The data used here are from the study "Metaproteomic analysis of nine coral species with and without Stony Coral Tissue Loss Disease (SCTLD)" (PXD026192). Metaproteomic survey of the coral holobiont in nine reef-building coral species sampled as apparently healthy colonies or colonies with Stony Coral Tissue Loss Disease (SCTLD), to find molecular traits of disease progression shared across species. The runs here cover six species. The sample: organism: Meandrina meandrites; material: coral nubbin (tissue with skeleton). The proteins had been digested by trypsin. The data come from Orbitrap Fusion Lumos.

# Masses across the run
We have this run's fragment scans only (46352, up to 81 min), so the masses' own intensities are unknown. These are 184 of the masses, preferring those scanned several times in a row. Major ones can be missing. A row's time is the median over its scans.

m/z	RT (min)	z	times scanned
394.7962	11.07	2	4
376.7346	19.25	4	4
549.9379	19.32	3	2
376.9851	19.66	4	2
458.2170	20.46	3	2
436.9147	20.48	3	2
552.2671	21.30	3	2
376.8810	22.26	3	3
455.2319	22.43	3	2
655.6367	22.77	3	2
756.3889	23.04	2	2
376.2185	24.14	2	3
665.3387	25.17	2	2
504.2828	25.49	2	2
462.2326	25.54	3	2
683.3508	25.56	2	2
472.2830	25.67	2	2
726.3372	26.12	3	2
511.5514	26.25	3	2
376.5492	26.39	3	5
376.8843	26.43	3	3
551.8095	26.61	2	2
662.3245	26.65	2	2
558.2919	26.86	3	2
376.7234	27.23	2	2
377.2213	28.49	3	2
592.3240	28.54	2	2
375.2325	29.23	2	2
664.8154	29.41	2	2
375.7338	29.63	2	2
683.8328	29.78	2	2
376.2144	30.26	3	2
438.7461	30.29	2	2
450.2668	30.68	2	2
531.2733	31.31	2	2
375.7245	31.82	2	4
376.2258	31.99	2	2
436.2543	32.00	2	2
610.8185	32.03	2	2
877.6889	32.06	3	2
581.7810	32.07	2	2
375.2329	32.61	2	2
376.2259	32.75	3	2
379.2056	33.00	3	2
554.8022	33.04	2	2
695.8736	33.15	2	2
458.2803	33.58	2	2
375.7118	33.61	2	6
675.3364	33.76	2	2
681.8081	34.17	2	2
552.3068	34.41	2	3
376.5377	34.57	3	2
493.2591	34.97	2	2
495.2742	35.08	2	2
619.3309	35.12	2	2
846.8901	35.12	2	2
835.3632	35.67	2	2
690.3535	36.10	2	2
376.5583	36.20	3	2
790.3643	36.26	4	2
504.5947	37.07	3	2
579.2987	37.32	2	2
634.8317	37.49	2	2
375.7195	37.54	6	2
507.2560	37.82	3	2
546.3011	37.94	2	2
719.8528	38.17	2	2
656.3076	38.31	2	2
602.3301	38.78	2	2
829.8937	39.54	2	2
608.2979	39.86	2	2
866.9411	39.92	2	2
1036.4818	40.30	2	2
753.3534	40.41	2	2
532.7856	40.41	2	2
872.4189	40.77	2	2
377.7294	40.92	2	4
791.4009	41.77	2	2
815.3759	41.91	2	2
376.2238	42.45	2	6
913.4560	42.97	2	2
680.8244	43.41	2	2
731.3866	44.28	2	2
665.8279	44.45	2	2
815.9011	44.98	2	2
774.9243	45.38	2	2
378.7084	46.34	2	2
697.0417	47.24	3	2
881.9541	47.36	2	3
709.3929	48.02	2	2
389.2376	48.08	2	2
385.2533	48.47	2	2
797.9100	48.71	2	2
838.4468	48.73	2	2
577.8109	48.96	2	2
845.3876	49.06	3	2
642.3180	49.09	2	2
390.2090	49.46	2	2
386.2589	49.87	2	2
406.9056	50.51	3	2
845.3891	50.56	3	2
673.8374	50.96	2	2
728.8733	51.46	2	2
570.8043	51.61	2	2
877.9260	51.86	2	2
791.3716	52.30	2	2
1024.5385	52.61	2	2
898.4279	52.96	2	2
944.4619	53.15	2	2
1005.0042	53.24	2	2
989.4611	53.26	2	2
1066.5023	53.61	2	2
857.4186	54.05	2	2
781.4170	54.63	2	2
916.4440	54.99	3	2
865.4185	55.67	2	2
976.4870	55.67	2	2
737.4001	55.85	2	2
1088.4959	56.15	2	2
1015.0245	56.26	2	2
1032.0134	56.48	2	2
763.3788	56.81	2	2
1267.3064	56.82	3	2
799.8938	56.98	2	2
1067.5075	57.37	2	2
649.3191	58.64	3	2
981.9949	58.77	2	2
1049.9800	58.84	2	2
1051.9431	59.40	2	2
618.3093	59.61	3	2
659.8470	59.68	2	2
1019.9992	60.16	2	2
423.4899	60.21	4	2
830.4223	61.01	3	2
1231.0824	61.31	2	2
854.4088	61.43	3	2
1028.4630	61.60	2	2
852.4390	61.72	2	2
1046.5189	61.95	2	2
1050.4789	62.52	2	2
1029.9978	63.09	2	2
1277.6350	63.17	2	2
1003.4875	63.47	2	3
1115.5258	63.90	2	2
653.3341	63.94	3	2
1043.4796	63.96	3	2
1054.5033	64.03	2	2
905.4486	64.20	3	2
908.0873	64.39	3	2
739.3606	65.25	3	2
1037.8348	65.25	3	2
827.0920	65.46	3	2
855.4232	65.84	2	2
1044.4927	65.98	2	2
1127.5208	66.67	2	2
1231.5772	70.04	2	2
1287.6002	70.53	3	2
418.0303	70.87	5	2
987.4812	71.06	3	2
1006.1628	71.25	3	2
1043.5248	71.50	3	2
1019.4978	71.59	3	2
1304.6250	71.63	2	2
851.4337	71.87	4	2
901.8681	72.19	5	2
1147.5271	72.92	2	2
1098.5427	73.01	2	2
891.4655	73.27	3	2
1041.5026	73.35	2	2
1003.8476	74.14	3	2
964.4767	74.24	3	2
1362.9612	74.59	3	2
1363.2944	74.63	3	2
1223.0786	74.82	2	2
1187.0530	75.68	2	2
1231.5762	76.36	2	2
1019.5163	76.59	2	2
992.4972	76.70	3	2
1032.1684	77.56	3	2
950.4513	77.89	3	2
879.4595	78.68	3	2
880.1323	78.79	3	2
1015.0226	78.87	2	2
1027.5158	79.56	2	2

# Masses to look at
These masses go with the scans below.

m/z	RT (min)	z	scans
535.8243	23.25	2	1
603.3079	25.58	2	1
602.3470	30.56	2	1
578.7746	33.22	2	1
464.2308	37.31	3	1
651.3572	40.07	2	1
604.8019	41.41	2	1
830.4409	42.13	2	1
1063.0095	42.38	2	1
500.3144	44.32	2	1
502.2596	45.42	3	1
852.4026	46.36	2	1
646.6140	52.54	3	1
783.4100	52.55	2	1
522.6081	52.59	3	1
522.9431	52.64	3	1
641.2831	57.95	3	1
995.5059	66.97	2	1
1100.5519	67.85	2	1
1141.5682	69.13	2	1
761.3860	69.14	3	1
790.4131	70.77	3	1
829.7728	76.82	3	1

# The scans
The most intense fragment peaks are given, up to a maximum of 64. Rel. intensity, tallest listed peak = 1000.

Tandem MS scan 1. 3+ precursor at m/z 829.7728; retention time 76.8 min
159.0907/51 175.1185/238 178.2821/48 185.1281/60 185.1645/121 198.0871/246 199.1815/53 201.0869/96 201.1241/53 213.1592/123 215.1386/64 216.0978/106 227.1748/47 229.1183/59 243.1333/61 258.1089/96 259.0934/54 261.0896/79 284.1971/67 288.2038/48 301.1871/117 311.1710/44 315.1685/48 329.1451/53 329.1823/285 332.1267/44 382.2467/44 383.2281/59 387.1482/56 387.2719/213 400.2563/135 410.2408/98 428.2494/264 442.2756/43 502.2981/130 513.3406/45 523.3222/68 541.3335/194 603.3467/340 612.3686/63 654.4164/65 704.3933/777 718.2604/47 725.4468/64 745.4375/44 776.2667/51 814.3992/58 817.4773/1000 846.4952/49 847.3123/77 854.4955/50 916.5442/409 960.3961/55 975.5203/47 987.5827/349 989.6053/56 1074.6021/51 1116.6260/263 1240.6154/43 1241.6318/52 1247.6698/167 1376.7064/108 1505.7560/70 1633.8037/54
Peak assignments:
y1 175.1185
b3-18 198.0871
b3 216.0978
internal AEG 258.1089
internal ALV 284.1971
y2 288.2038
a4 301.1871
b4-18 311.1710
internal AEGA 329.1451
b4 329.1823
internal EGAE 387.1482
y3 387.2719
a5 400.2563
b5-18 410.2408
b5 428.2494
y4 502.2981
a6 513.3406
b6-18 523.3222
b6 541.3335
b7 654.4164
b8 725.4468
b9 854.4955
y11 1247.6698
y12 1376.7064
y13 1505.7560
y15 1633.8037
First choice: GSALVILAEGAEEM[Oxidation]E[Methyl]AVITADVLR
Match confidence: 0.70
Other possibilities: GSALVILAEGAEE[Methyl]M[Oxidation]EAVITADVLR [0.10]; none of these [0.20]
The peaks do not settle the modification site.

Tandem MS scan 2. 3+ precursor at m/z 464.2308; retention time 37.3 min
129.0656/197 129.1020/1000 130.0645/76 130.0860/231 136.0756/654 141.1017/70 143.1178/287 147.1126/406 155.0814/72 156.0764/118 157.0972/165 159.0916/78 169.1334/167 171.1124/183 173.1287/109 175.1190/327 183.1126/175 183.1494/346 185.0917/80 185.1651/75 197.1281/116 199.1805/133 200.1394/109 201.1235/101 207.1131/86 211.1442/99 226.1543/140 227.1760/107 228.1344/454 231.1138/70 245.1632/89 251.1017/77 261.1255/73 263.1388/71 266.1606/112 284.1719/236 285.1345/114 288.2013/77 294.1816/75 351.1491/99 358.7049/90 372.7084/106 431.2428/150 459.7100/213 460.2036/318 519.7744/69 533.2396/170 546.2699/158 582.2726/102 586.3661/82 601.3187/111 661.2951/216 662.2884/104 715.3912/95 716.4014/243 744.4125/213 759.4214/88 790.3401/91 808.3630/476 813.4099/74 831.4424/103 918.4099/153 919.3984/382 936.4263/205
Peak assignments:
b2 129.0656
y1-18 129.1020
y1-17 130.0860
y1 147.1126
a3 200.1394
b3 228.1344
y2-18 266.1606
y2 284.1719
y3 431.2428
y7-18^2+ 459.7100
y7-17^2+ 460.2036
y4 546.2699
y10^2+ 582.2726
y5 661.2951
y6-18 790.3401
y6 808.3630
y7-18 918.4099
y7-17 919.3984
y7 936.4263
First choice: GAVAGVQFDDFHK
Match confidence: 0.99

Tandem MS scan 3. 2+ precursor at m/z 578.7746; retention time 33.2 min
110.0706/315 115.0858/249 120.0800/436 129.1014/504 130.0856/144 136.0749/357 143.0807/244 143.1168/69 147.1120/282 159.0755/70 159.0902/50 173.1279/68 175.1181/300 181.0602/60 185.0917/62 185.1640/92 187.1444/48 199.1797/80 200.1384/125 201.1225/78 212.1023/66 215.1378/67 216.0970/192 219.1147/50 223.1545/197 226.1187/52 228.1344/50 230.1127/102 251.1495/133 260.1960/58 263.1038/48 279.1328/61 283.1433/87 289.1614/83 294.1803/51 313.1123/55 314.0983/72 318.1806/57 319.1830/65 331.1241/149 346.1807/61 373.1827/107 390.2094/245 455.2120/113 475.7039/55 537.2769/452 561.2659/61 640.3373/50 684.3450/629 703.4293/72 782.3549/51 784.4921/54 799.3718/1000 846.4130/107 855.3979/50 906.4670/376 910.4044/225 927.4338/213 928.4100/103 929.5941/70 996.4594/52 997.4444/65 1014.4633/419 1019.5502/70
Peak assignments:
a2 115.0858
F immonium 120.0800
b2 143.0807
internal AS 159.0755
y1 175.1181
b3-18 212.1023
internal SQ 216.0970
b3 230.1127
internal DF 263.1038
y2 289.1614
internal SQD-18 313.1123
internal SQD 331.1241
y3-17 373.1827
y3 390.2094
y7-18^2+ 455.2120
y4 537.2769
y5 684.3450
y6 799.3718
y7-17 910.4044
y7 927.4338
y8-18 996.4594
y8-17 997.4444
y8 1014.4633
First choice: AASQDFFTNR
Match confidence: 0.99

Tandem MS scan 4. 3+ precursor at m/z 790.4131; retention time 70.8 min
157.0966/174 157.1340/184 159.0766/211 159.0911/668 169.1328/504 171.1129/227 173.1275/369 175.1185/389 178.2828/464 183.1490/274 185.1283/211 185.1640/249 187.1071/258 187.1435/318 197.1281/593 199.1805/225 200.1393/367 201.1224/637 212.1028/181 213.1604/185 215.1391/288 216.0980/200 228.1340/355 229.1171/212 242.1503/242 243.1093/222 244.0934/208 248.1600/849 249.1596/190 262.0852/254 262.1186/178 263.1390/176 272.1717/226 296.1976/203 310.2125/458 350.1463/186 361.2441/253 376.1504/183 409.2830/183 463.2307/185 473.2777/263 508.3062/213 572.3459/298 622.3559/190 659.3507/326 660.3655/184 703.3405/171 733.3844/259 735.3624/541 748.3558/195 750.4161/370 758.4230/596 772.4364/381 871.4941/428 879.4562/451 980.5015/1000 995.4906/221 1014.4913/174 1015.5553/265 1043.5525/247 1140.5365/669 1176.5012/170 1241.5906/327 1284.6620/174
Peak assignments:
W immonium 159.0911
a2 169.1328
internal GL 171.1129
internal LS-28 173.1275
internal VL-28 185.1640
internal LT-28 187.1435
b2 197.1281
internal LS 201.1224
internal VL 213.1604
internal LT 215.1391
internal QN 243.1093
y2 248.1600
internal TC[Carbamidomethyl] 262.0852
internal NF 262.1186
b3 296.1976
internal PVL 310.2125
y3 361.2441
b4 409.2830
internal LYW 463.2307
internal PVLY 473.2777
y4 508.3062
b5 572.3459
y5 622.3559
internal PVLYW 659.3507
y6-17 733.3844
y6 750.4161
b6 758.4230
internal PVLYWL 772.4364
b7 871.4941
y7 879.4562
y8 980.5015
b9 1015.5553
y9 1140.5365
y10 1241.5906
First choice: VPVLYWLSGLTC[Carbamidomethyl]TEQNFITK
Match confidence: 0.99

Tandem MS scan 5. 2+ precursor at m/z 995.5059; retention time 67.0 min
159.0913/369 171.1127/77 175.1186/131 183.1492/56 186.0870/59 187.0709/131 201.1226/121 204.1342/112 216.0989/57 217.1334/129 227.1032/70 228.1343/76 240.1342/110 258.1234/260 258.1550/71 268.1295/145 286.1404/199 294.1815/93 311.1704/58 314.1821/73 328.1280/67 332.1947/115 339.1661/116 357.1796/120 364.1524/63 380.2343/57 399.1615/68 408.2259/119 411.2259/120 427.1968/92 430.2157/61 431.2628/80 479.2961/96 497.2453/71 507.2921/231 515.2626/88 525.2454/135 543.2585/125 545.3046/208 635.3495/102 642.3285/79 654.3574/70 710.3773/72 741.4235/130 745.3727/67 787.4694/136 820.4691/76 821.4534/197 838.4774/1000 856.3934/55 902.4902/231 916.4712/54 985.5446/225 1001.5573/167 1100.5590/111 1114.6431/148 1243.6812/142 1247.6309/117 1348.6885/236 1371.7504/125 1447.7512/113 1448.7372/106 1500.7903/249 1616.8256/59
Peak assignments:
W immonium 159.0913
internal VA 171.1127
internal QG 186.0870
b2 187.0709
internal VT 201.1226
y2 204.1342
internal VQ 228.1343
internal AW 258.1234
b3-18 268.1295
b3 286.1404
internal PPV 294.1815
internal PVN 311.1704
y3-18 314.1821
y3 332.1947
b4-18 339.1661
b4 357.1796
internal TFD 364.1524
internal PPVN 408.2259
y4 431.2628
internal PPVNV 507.2921
a5 515.2626
b5-18 525.2454
b5 543.2585
y5 545.3046
internal PPVNVQ 635.3495
b6 642.3285
y7 741.4235
y8-17 821.4534
y8 838.4774
y16^2+ 902.4902
y9 985.5446
y10 1100.5590
y11 1247.6309
y12 1348.6885
y13 1447.7512
y14-17 1616.8256
First choice: EGVAWVTFDFPPVNVQGK
Match confidence: 0.99

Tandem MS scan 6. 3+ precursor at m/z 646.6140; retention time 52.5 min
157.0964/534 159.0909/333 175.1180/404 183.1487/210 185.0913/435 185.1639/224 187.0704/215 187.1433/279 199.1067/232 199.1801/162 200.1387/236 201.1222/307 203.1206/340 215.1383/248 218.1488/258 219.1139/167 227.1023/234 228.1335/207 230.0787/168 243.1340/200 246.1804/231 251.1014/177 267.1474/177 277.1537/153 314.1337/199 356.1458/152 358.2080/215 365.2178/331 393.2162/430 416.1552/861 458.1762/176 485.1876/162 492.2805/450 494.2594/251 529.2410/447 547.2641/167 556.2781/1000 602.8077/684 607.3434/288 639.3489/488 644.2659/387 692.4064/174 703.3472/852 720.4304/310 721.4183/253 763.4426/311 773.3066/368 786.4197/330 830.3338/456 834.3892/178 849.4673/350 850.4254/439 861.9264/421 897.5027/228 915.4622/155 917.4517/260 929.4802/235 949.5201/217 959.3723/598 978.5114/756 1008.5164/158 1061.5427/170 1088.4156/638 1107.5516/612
Peak assignments:
y2 246.1804
a2 251.1014
y3 393.2162
b3 416.1552
internal FYM[Oxidation] 458.1762
y4-64 492.2805
b4 529.2410
y4 556.2781
y5-64 639.3489
b5 644.2659
y5 703.3472
b6 773.3066
y6-64 786.4197
b7 830.3338
y7-64 915.4622
b8 959.3723
b9 1088.4156
First choice: DYHIDEGEEFFYM[Oxidation]VK
Match confidence: 0.99

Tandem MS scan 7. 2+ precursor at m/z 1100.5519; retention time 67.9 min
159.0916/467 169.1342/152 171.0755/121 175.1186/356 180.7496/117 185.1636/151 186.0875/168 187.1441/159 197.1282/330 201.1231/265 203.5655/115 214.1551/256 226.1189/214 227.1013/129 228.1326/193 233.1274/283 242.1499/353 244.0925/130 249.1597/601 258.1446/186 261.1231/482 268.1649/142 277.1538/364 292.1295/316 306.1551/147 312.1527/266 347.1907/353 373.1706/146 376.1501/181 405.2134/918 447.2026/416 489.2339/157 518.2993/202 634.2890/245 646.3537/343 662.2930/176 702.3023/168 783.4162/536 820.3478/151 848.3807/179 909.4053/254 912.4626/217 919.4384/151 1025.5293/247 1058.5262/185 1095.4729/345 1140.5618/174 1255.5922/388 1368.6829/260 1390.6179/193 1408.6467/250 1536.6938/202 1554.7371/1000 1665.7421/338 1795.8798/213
Peak assignments:
W immonium 159.0916
internal QG 186.0875
internal QL-28 214.1551
internal QL 242.1499
a2 249.1597
y2-18 258.1446
b2 277.1538
internal YQ 292.1295
y3 347.1907
b3 405.2134
b4 518.2993
b5 646.3537
y6 783.4162
y7 912.4626
y8 1025.5293
y9 1140.5618
y10 1255.5922
y11 1368.6829
b13 1554.7371
y15 1795.8798
First choice: LYQLQGEIDDLEHWIAQ[Deamidated]K
Match confidence: 0.95

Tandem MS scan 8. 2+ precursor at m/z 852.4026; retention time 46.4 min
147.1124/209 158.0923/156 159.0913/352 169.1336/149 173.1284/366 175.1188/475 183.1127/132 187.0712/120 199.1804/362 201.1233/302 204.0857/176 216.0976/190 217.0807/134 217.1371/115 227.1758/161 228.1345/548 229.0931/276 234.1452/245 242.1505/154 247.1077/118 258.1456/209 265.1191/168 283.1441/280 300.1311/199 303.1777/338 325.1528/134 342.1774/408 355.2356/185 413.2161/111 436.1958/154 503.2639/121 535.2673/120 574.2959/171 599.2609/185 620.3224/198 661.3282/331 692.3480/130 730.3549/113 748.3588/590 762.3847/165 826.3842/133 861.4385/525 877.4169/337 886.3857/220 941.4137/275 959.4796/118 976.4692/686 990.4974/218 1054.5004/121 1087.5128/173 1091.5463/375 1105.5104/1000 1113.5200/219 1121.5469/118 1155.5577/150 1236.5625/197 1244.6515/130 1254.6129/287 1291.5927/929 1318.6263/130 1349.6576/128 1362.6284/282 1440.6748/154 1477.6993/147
Peak assignments:
y1-17 158.0923
W immonium 159.0913
internal LS-28 173.1284
y1 175.1188
internal LS-18 183.1127
internal LS 201.1233
b2 228.1345
internal NN 229.0931
internal NNA 300.1311
y2 303.1777
b3-17 325.1528
b3 342.1774
b4 413.2161
y5 574.2959
y6 661.3282
y7-18 730.3549
y7 748.3588
y8 861.4385
y9 976.4692
y10 1105.5104
y11 1291.5927
y12 1362.6284
First choice: INNAWEDLSSAAEQR
Match confidence: 0.99

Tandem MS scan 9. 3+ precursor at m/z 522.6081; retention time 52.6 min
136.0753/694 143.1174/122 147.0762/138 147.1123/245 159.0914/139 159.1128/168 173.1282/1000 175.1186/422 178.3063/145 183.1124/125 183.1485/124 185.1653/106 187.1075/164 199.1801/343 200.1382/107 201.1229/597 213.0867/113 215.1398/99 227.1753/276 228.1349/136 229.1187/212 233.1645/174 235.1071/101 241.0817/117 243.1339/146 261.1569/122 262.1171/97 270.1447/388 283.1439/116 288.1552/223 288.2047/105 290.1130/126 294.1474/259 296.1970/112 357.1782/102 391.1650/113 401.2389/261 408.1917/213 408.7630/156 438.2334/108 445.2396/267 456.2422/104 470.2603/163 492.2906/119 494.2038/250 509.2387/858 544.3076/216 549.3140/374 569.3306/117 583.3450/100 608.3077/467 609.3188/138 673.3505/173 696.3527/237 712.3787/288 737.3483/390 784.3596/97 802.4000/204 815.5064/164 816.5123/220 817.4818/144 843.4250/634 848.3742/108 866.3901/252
Peak assignments:
a2 147.0762
y1 147.1123
b3-18 270.1447
b3 288.1552
y2 294.1474
y3-17 391.1650
b4 401.2389
y3 408.1917
y4-64 445.2396
y4 509.2387
y5-64 544.3076
b6-18 583.3450
y5 608.3077
y6-64 673.3505
y6 737.3483
y7-18 848.3742
y7 866.3901
First choice: SSLLLSVEEVTNM[Oxidation]K
Match confidence: 0.98

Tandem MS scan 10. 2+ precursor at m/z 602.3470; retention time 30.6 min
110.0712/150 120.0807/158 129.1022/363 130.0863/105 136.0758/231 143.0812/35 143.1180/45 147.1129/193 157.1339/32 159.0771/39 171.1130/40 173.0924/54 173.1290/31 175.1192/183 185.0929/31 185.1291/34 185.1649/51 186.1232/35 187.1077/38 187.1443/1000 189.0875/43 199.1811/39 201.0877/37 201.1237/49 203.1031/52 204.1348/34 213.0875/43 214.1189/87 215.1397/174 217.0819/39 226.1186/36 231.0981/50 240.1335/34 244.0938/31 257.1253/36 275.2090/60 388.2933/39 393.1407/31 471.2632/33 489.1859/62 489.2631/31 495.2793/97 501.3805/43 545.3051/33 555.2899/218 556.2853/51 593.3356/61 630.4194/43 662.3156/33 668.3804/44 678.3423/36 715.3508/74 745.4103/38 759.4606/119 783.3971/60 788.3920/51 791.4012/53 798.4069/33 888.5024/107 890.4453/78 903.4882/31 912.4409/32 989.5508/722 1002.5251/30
Peak assignments:
y1-18 129.1022
y1-17 130.0863
y1 147.1129
a2 187.1443
internal TE-28 203.1031
internal TE-18 213.0875
b2 215.1397
internal TE 231.0981
y2 275.2090
y3 388.2933
internal TEEE 489.1859
y8^2+ 495.2793
y4 501.3805
p-18^2+ 593.3356
y5 630.4194
y6 759.4606
y7 888.5024
y8 989.5508
First choice: TITEEELLKK
Match confidence: 0.99

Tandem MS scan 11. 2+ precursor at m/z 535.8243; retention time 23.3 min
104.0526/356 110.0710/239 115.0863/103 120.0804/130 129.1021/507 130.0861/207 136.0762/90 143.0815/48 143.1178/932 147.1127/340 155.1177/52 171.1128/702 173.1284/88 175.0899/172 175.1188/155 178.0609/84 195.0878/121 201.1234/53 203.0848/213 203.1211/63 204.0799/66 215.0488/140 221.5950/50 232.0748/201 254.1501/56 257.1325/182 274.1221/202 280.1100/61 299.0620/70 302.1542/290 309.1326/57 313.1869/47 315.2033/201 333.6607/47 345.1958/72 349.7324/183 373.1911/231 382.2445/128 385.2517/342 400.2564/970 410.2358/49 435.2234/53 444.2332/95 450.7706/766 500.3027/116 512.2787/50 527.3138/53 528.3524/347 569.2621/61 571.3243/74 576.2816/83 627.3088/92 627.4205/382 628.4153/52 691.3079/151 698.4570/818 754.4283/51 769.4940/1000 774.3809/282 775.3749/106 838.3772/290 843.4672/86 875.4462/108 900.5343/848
Peak assignments:
M immonium 104.0526
internal AA-28 115.0863
y1-18 129.1021
y1-17 130.0861
internal AA 143.0815
a2 143.1178
y1 147.1127
b2 171.1128
internal MA-28 175.0899
internal MA 203.0848
internal PGV 254.1501
internal MAA 274.1221
b3 302.1542
a4 345.1958
y7^2+ 349.7324
b4 373.1911
y4-18 382.2445
y8^2+ 385.2517
y4 400.2564
b5 444.2332
y9^2+ 450.7706
y10^2+ 500.3027
p-17^2+ 527.3138
y5 528.3524
y6 627.4205
y7 698.4570
y8 769.4940
y9 900.5343
First choice: AVMAAVKPGVK
Match confidence: 0.99

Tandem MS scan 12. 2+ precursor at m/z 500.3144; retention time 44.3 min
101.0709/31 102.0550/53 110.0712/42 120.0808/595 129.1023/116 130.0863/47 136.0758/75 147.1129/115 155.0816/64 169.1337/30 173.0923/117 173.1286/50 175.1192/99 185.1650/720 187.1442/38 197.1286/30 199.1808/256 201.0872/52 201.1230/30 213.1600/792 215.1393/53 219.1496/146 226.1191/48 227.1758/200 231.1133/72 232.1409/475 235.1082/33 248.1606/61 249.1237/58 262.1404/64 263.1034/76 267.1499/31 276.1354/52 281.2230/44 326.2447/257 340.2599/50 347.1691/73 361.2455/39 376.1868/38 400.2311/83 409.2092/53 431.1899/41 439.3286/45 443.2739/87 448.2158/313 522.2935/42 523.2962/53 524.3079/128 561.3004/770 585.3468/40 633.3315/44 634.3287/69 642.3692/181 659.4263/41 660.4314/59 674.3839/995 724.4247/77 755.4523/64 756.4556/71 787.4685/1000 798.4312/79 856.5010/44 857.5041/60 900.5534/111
Peak assignments:
y1 175.1192
a2 185.1650
internal IT-28 187.1442
internal IT-18 197.1286
internal LI-28 199.1808
b2 213.1600
internal IT 215.1393
internal LI 227.1758
y2 232.1409
b3 326.2447
internal LIL 340.2599
y3 347.1691
y4-17 431.1899
b4 439.3286
y4 448.2158
y5 561.3004
y6 674.3839
y7 787.4685
y8 900.5534
First choice: VLILITDGR
Match confidence: 0.45
Other possibilities: VLIILTDGR [0.45]
Mass alone cannot separate the I and L versions.

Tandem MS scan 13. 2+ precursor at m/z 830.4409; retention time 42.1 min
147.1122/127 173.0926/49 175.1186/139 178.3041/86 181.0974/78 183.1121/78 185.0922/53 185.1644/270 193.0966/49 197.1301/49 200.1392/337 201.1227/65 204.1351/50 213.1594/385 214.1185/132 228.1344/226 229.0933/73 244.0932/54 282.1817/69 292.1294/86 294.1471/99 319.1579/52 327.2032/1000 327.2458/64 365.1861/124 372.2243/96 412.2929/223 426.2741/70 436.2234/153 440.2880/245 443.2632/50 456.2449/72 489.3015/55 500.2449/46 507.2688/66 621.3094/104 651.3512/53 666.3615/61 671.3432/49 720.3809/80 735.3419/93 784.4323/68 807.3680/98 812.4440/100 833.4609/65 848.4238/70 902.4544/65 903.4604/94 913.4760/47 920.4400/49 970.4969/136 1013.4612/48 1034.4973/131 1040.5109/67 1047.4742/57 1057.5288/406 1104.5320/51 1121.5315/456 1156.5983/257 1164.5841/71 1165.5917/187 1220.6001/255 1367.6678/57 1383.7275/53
Peak assignments:
y1 147.1122
a2 185.1644
internal NI-28 200.1392
b2 213.1594
internal VN 214.1185
internal NI 228.1344
internal NN 229.0933
y2 294.1471
b3 327.2032
y3 365.1861
y4-64 372.2243
a4 412.2929
internal VNIV 426.2741
y4 436.2234
b4 440.2880
y5-64 443.2632
y5 507.2688
y6 621.3094
y7 735.3419
y8-64 784.4323
b8 812.4440
y8 848.4238
y9-64 913.4760
y10-64 970.4969
y10 1034.4973
y11-64 1057.5288
y11 1121.5315
y12-64 1156.5983
y12 1220.6001
y14-64 1383.7275
First choice: IVNIVSGELNNAAAM[Oxidation]K
Match confidence: 0.99

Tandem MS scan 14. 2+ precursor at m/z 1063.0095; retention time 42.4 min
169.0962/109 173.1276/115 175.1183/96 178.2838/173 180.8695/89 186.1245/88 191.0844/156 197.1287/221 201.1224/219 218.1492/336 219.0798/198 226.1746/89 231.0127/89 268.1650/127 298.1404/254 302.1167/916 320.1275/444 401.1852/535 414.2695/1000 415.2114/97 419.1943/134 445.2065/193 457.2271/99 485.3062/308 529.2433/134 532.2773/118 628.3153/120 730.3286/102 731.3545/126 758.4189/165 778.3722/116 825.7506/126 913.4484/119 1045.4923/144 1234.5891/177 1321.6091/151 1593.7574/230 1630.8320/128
Peak assignments:
internal AP 169.0962
a2 191.0844
internal PV 197.1287
y2-17 201.1224
y2 218.1492
b2 219.0798
internal APV 268.1650
b3-18 302.1167
b3 320.1275
b4-18 401.1852
y4 414.2695
b4 419.1943
y5 485.3062
b5 532.2773
y7 758.4189
y11 1234.5891
y12 1321.6091
First choice: SMTVISNASC[Carbamidomethyl]TTNC[Carbamidomethyl]LAPVAK
Match confidence: 0.99

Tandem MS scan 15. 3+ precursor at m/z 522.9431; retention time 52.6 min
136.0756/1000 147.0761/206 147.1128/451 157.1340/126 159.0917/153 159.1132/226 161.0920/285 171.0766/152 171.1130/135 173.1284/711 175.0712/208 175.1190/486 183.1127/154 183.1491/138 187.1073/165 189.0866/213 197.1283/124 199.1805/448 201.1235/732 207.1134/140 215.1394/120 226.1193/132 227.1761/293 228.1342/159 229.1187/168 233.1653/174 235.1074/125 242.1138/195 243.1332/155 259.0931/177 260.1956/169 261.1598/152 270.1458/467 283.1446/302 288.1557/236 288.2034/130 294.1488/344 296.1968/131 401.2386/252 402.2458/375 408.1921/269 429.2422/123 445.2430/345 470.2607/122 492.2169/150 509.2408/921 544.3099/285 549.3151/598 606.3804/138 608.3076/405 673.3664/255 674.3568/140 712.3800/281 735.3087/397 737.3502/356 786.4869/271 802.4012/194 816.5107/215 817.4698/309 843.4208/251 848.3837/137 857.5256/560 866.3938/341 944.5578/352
Peak assignments:
a2 147.0761
y1 147.1128
b2 175.0712
b3-18 270.1458
b3 288.1557
y2 294.1488
b4 401.2386
y3 408.1921
y4-64 445.2430
y4-17 492.2169
y4 509.2408
y5-64 544.3099
y5 608.3076
y6 737.3502
y7-18 848.3837
y7 866.3938
First choice: SSLLLSVEEVTNM[Oxidation]K via the M+1 peak
Match confidence: 0.99

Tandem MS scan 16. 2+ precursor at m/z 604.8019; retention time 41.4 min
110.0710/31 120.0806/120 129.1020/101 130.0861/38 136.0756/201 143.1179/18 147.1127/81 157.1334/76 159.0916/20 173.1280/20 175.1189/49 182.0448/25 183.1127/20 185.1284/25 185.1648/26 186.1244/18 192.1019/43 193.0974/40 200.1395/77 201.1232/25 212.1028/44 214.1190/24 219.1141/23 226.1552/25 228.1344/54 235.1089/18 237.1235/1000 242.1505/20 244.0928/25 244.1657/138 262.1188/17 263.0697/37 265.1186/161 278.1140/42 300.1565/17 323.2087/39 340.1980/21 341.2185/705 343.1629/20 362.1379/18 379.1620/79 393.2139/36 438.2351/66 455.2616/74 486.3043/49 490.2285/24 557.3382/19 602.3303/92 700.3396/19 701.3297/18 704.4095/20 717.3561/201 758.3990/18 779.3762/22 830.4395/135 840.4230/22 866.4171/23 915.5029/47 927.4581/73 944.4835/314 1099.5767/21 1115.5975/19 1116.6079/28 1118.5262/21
Peak assignments:
F immonium 120.0806
y1-18 129.1020
y1-17 130.0861
Y immonium 136.0756
y1 147.1127
internal NL-28 200.1395
internal NP 212.1028
y2-18 226.1552
internal NL 228.1344
a2 237.1235
y2 244.1657
internal FN 262.1188
b2 265.1186
internal YN 278.1140
y3-18 323.2087
y3 341.2185
internal NLD 343.1629
b3-17 362.1379
b3 379.1620
y4-17 438.2351
y4 455.2616
internal NLDF 490.2285
y5 602.3303
y6 717.3561
y7 830.4395
y8-17 927.4581
y8 944.4835
First choice: TYNLDFNPPK
Match confidence: 0.99

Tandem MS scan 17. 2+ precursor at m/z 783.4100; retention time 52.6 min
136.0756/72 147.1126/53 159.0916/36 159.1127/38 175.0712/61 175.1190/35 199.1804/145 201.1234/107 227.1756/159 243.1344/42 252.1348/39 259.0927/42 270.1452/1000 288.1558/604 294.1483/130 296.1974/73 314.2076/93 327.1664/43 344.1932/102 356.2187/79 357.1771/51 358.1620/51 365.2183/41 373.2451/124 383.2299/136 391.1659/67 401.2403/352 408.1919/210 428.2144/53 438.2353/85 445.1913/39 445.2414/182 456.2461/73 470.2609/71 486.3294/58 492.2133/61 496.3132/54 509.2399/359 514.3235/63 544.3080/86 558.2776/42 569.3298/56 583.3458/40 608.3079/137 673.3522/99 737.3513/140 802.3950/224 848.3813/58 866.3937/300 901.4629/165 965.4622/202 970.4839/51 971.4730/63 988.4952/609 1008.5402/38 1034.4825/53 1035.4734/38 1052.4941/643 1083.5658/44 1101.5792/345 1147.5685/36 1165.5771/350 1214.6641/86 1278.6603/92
The same neutral mass as scan 9, in a different charge state and at about the same time. Recurring here: scan 9's b4, y1, y2, y3, y4, y5, y6 and y7.
Peak assignments:
y1 147.1126
b2 175.0712
internal LL-28 199.1804
internal SL 201.1234
internal LL 227.1756
internal EE 259.0927
b3-18 270.1452
b3 288.1558
y2 294.1483
internal SLL-18 296.1974
internal SLL 314.2076
y3-64 344.1932
internal VEE 358.1620
a4 373.2451
b4-18 383.2299
y3-17 391.1659
b4 401.2403
y3 408.1919
internal SVEE 445.1913
y4-64 445.2414
a5 486.3294
y4-17 492.2133
b5-18 496.3132
y4 509.2399
b5 514.3235
y5-64 544.3080
b6-18 583.3458
y5 608.3079
y6-64 673.3522
y6 737.3513
y7-64 802.3950
y7-18 848.3813
y7 866.3937
y8-64 901.4629
y8 965.4622
y9-64 988.4952
y9-18 1034.4825
y9-17 1035.4734
y9 1052.4941
y10-64 1101.5792
y10-18 1147.5685
y10 1165.5771
y11-64 1214.6641
y11 1278.6603
First choice: SSLLLSVEEVTNM[Oxidation]K
Match confidence: 0.99

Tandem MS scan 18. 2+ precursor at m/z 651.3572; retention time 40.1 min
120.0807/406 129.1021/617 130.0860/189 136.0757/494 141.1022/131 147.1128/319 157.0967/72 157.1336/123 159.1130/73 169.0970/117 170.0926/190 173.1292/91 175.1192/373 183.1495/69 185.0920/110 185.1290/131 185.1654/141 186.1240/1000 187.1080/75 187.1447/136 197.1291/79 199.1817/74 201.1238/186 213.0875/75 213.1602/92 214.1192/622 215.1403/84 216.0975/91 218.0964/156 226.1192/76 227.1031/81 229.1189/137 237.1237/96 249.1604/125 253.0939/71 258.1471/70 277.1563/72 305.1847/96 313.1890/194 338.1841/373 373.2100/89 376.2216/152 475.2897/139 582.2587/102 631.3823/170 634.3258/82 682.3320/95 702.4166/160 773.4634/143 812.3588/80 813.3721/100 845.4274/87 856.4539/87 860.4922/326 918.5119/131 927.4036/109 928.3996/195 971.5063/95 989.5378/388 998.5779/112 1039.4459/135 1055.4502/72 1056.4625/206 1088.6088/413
Peak assignments:
y1-18 129.1021
y1-17 130.0860
y1 147.1128
internal GV 157.0967
a2 186.1240
y2-17 201.1238
b2 214.1192
internal VE 229.1189
internal VAS 258.1471
y3 305.1847
b3 313.1890
y4 376.2216
y5 475.2897
y7 631.3823
y8 702.4166
y9 773.4634
y10 860.4922
y11-18 971.5063
y11 989.5378
y12 1088.6088
First choice: NVVESAAGVVASAK
Match confidence: 0.99

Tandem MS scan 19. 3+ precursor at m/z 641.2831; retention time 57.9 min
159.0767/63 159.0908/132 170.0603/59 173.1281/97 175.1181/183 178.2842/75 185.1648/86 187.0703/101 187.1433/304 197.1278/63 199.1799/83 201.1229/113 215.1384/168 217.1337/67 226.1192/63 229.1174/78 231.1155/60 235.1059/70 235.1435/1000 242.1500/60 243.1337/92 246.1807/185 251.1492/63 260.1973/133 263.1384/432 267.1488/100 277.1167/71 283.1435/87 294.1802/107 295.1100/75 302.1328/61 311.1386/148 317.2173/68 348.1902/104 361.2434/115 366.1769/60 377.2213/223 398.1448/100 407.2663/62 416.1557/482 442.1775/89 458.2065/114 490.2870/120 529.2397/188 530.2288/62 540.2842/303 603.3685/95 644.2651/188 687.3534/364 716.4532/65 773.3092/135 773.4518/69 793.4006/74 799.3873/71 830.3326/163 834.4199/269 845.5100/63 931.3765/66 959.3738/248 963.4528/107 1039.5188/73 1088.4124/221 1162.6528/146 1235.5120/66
Against scan 6, the neutral mass is about 15.99 Da lighter. The peaks in common include scan 6's b3, b4, b5, b6, b7, b8, b9 and y2. Moved by the same mass: that scan's y3 to 377.2213, y4 to 540.2842, y5 to 687.3534.
Peak assignments:
y2 246.1807
internal HID 366.1769
y3 377.2213
b3-18 398.1448
b3 416.1557
internal FYM 442.1775
internal FFY 458.2065
b4 529.2397
y4 540.2842
b5 644.2651
y5 687.3534
b6 773.3092
b7 830.3326
y6 834.4199
a8 931.3765
b8 959.3738
b9 1088.4124
First choice: DYHIDEGEEFFYMVK
Match confidence: 0.99

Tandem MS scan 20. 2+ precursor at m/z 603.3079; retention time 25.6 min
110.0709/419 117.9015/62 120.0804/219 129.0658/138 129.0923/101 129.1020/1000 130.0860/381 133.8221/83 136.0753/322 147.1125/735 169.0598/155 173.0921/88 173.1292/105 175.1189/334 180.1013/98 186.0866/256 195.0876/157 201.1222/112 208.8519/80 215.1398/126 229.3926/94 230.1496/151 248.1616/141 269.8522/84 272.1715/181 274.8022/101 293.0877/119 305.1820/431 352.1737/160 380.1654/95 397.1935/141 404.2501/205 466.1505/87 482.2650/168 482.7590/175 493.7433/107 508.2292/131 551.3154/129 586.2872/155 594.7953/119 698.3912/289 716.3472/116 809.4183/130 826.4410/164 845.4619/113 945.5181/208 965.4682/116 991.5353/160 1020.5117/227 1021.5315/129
Peak assignments:
H immonium 110.0709
F immonium 120.0804
y1-18 129.1020
y1-17 130.0860
y1 147.1125
b2-17 169.0598
b2 186.0866
internal GH 195.0876
y2-18 230.1496
y2 248.1616
y3 305.1820
a4 352.1737
b4 380.1654
y4 404.2501
y8^2+ 482.2650
b5 508.2292
y5 551.3154
p-17^2+ 594.7953
y6 698.3912
y7-17 809.4183
y7 826.4410
y9 1020.5117
First choice: GQGHQFFVGTK
Match confidence: 0.99

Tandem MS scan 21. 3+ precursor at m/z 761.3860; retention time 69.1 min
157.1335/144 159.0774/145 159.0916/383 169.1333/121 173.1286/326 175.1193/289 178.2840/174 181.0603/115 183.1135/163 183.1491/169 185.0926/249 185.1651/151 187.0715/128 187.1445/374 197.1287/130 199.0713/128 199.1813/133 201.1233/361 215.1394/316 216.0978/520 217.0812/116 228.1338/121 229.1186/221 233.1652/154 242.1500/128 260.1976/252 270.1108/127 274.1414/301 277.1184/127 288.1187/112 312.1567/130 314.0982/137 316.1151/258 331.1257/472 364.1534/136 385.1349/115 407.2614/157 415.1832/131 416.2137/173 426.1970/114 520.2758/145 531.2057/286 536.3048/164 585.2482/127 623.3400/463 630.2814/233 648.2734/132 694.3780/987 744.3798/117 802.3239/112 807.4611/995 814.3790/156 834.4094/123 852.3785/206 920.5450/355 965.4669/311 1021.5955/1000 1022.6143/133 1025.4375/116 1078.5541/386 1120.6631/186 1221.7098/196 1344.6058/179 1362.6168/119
Peak assignments:
internal GT 159.0774
internal TV-28 173.1286
internal TV-18 183.1135
internal DA 187.0715
internal TL-28 187.1445
internal TL-18 197.1287
b2-17 199.0713
internal TV 201.1233
internal TL 215.1394
b2 216.0978
internal SE 217.0812
internal EV 229.1186
y2 260.1976
internal ASE-18 270.1108
internal EF 277.1184
internal ASE 288.1187
b3-17 314.0982
internal DAE 316.1151
b3 331.1257
internal SEF 364.1534
b4-17 385.1349
y3 407.2614
internal DAEV 415.1832
b5 531.2057
y4 536.3048
y5 623.3400
y6 694.3780
b8 802.3239
y7 807.4611
y8 920.5450
y9 1021.5955
y10 1120.6631
y11 1221.7098
b14-18 1344.6058
b14 1362.6168
First choice: SQDAEVGDGTTTVTLLASEFLK
Match confidence: 0.99

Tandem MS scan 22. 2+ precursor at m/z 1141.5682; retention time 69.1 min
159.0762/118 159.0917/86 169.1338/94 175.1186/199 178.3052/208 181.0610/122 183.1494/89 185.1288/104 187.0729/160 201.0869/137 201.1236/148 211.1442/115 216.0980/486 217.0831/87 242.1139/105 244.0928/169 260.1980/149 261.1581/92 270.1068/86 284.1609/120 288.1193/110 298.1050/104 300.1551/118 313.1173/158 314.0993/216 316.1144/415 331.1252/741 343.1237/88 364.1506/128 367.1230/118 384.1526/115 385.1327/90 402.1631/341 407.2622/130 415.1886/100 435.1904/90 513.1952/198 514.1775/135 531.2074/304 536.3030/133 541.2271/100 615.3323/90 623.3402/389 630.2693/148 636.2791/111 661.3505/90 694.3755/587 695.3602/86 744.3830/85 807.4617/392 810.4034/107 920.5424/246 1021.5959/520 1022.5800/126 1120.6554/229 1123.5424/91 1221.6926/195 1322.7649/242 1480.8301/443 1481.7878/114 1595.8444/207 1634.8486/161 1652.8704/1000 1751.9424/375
The same neutral mass as scan 21, in a different charge state and at about the same time. Shared peaks include scan 21's y4, y5, y6, y7, y8, y9, y10 and y11.
Peak assignments:
internal GT 159.0762
internal LA 185.1288
internal DA 187.0729
internal AE 201.0869
internal TV 201.1236
b2 216.0980
internal SE 217.0831
internal QD 244.0928
y2 260.1980
internal FL 261.1581
internal ASE-18 270.1068
internal ASE 288.1193
internal DAE-18 298.1050
internal AEV 300.1551
b3-18 313.1173
b3-17 314.0993
internal DAE 316.1144
b3 331.1252
internal SEF 364.1506
b4-18 384.1526
b4-17 385.1327
b4 402.1631
y3 407.2622
internal ASEF 435.1904
b5-18 513.1952
b5-17 514.1775
b5 531.2074
y4 536.3030
y5 623.3402
b6 630.2693
y6 694.3755
y7 807.4617
y8 920.5424
y9 1021.5959
y10 1120.6554
y11 1221.6926
y12 1322.7649
y14 1480.8301
y15 1595.8444
y16-18 1634.8486
y16 1652.8704
y17 1751.9424
First choice: SQDAEVGDGTTTVTLLASEFLK
Match confidence: 0.90

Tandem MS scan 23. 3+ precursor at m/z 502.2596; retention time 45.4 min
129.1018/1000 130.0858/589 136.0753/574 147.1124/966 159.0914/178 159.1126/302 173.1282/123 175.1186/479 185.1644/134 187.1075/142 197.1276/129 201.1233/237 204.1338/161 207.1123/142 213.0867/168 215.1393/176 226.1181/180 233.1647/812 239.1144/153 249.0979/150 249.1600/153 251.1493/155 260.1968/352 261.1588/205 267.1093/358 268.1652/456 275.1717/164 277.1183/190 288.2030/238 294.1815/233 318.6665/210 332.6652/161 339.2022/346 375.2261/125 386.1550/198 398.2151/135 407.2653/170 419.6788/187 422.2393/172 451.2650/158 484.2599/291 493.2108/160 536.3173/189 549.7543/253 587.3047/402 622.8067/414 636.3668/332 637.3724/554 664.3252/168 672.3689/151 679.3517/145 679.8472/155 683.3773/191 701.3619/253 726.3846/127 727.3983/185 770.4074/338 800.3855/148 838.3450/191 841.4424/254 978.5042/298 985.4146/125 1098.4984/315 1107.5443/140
Peak assignments:
y1-18 129.1018
y1-17 130.0858
y1 147.1124
y3^2+ 204.1338
a2 233.1647
y2 260.1968
b2 261.1588
b5^2+ 332.6652
b3 398.2151
y3 407.2653
b9^2+ 549.7543
y10^2+ 622.8067
b5 664.3252
y11^2+ 679.3517
y11^2+ 13C 679.8472
y5 683.3773
y6 770.4074
y7 841.4424
y8 978.5042
b9 1098.4984
y9 1107.5443
First choice: FLHEHASFEFLK
Match confidence: 0.99

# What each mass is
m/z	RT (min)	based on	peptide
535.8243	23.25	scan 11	AVMAAVKPGVK
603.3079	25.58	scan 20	GQGHQFFVGTK
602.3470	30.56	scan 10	TITEEELLKK
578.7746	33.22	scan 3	AASQDFFTNR
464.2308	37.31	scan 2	GAVAGVQFDDFHK
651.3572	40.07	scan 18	NVVESAAGVVASAK
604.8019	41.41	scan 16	TYNLDFNPPK
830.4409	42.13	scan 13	IVNIVSGELNNAAAM[Oxidation]K
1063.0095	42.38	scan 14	SMTVISNASC[Carbamidomethyl]TTNC[Carbamidomethyl]LAPVAK
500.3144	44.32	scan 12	VLILITDGR (I or L uncertain)
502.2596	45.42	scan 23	FLHEHASFEFLK
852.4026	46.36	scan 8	INNAWEDLSSAAEQR
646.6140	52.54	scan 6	DYHIDEGEEFFYM[Oxidation]VK
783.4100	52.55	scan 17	SSLLLSVEEVTNM[Oxidation]K
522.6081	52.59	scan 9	SSLLLSVEEVTNM[Oxidation]K
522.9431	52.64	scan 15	SSLLLSVEEVTNM[Oxidation]K via the M+1 peak
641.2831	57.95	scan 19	DYHIDEGEEFFYMVK
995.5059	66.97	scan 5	EGVAWVTFDFPPVNVQGK
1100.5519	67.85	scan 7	LYQLQGEIDDLEHWIAQ[Deamidated]K
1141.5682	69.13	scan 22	SQDAEVGDGTTTVTLLASEFLK
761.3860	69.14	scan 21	SQDAEVGDGTTTVTLLASEFLK
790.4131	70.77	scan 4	VPVLYWLSGLTC[Carbamidomethyl]TEQNFITK
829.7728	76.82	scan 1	GSALVILAEGAEEM[Oxidation]E[Methyl]AVITADVLR (uncertain)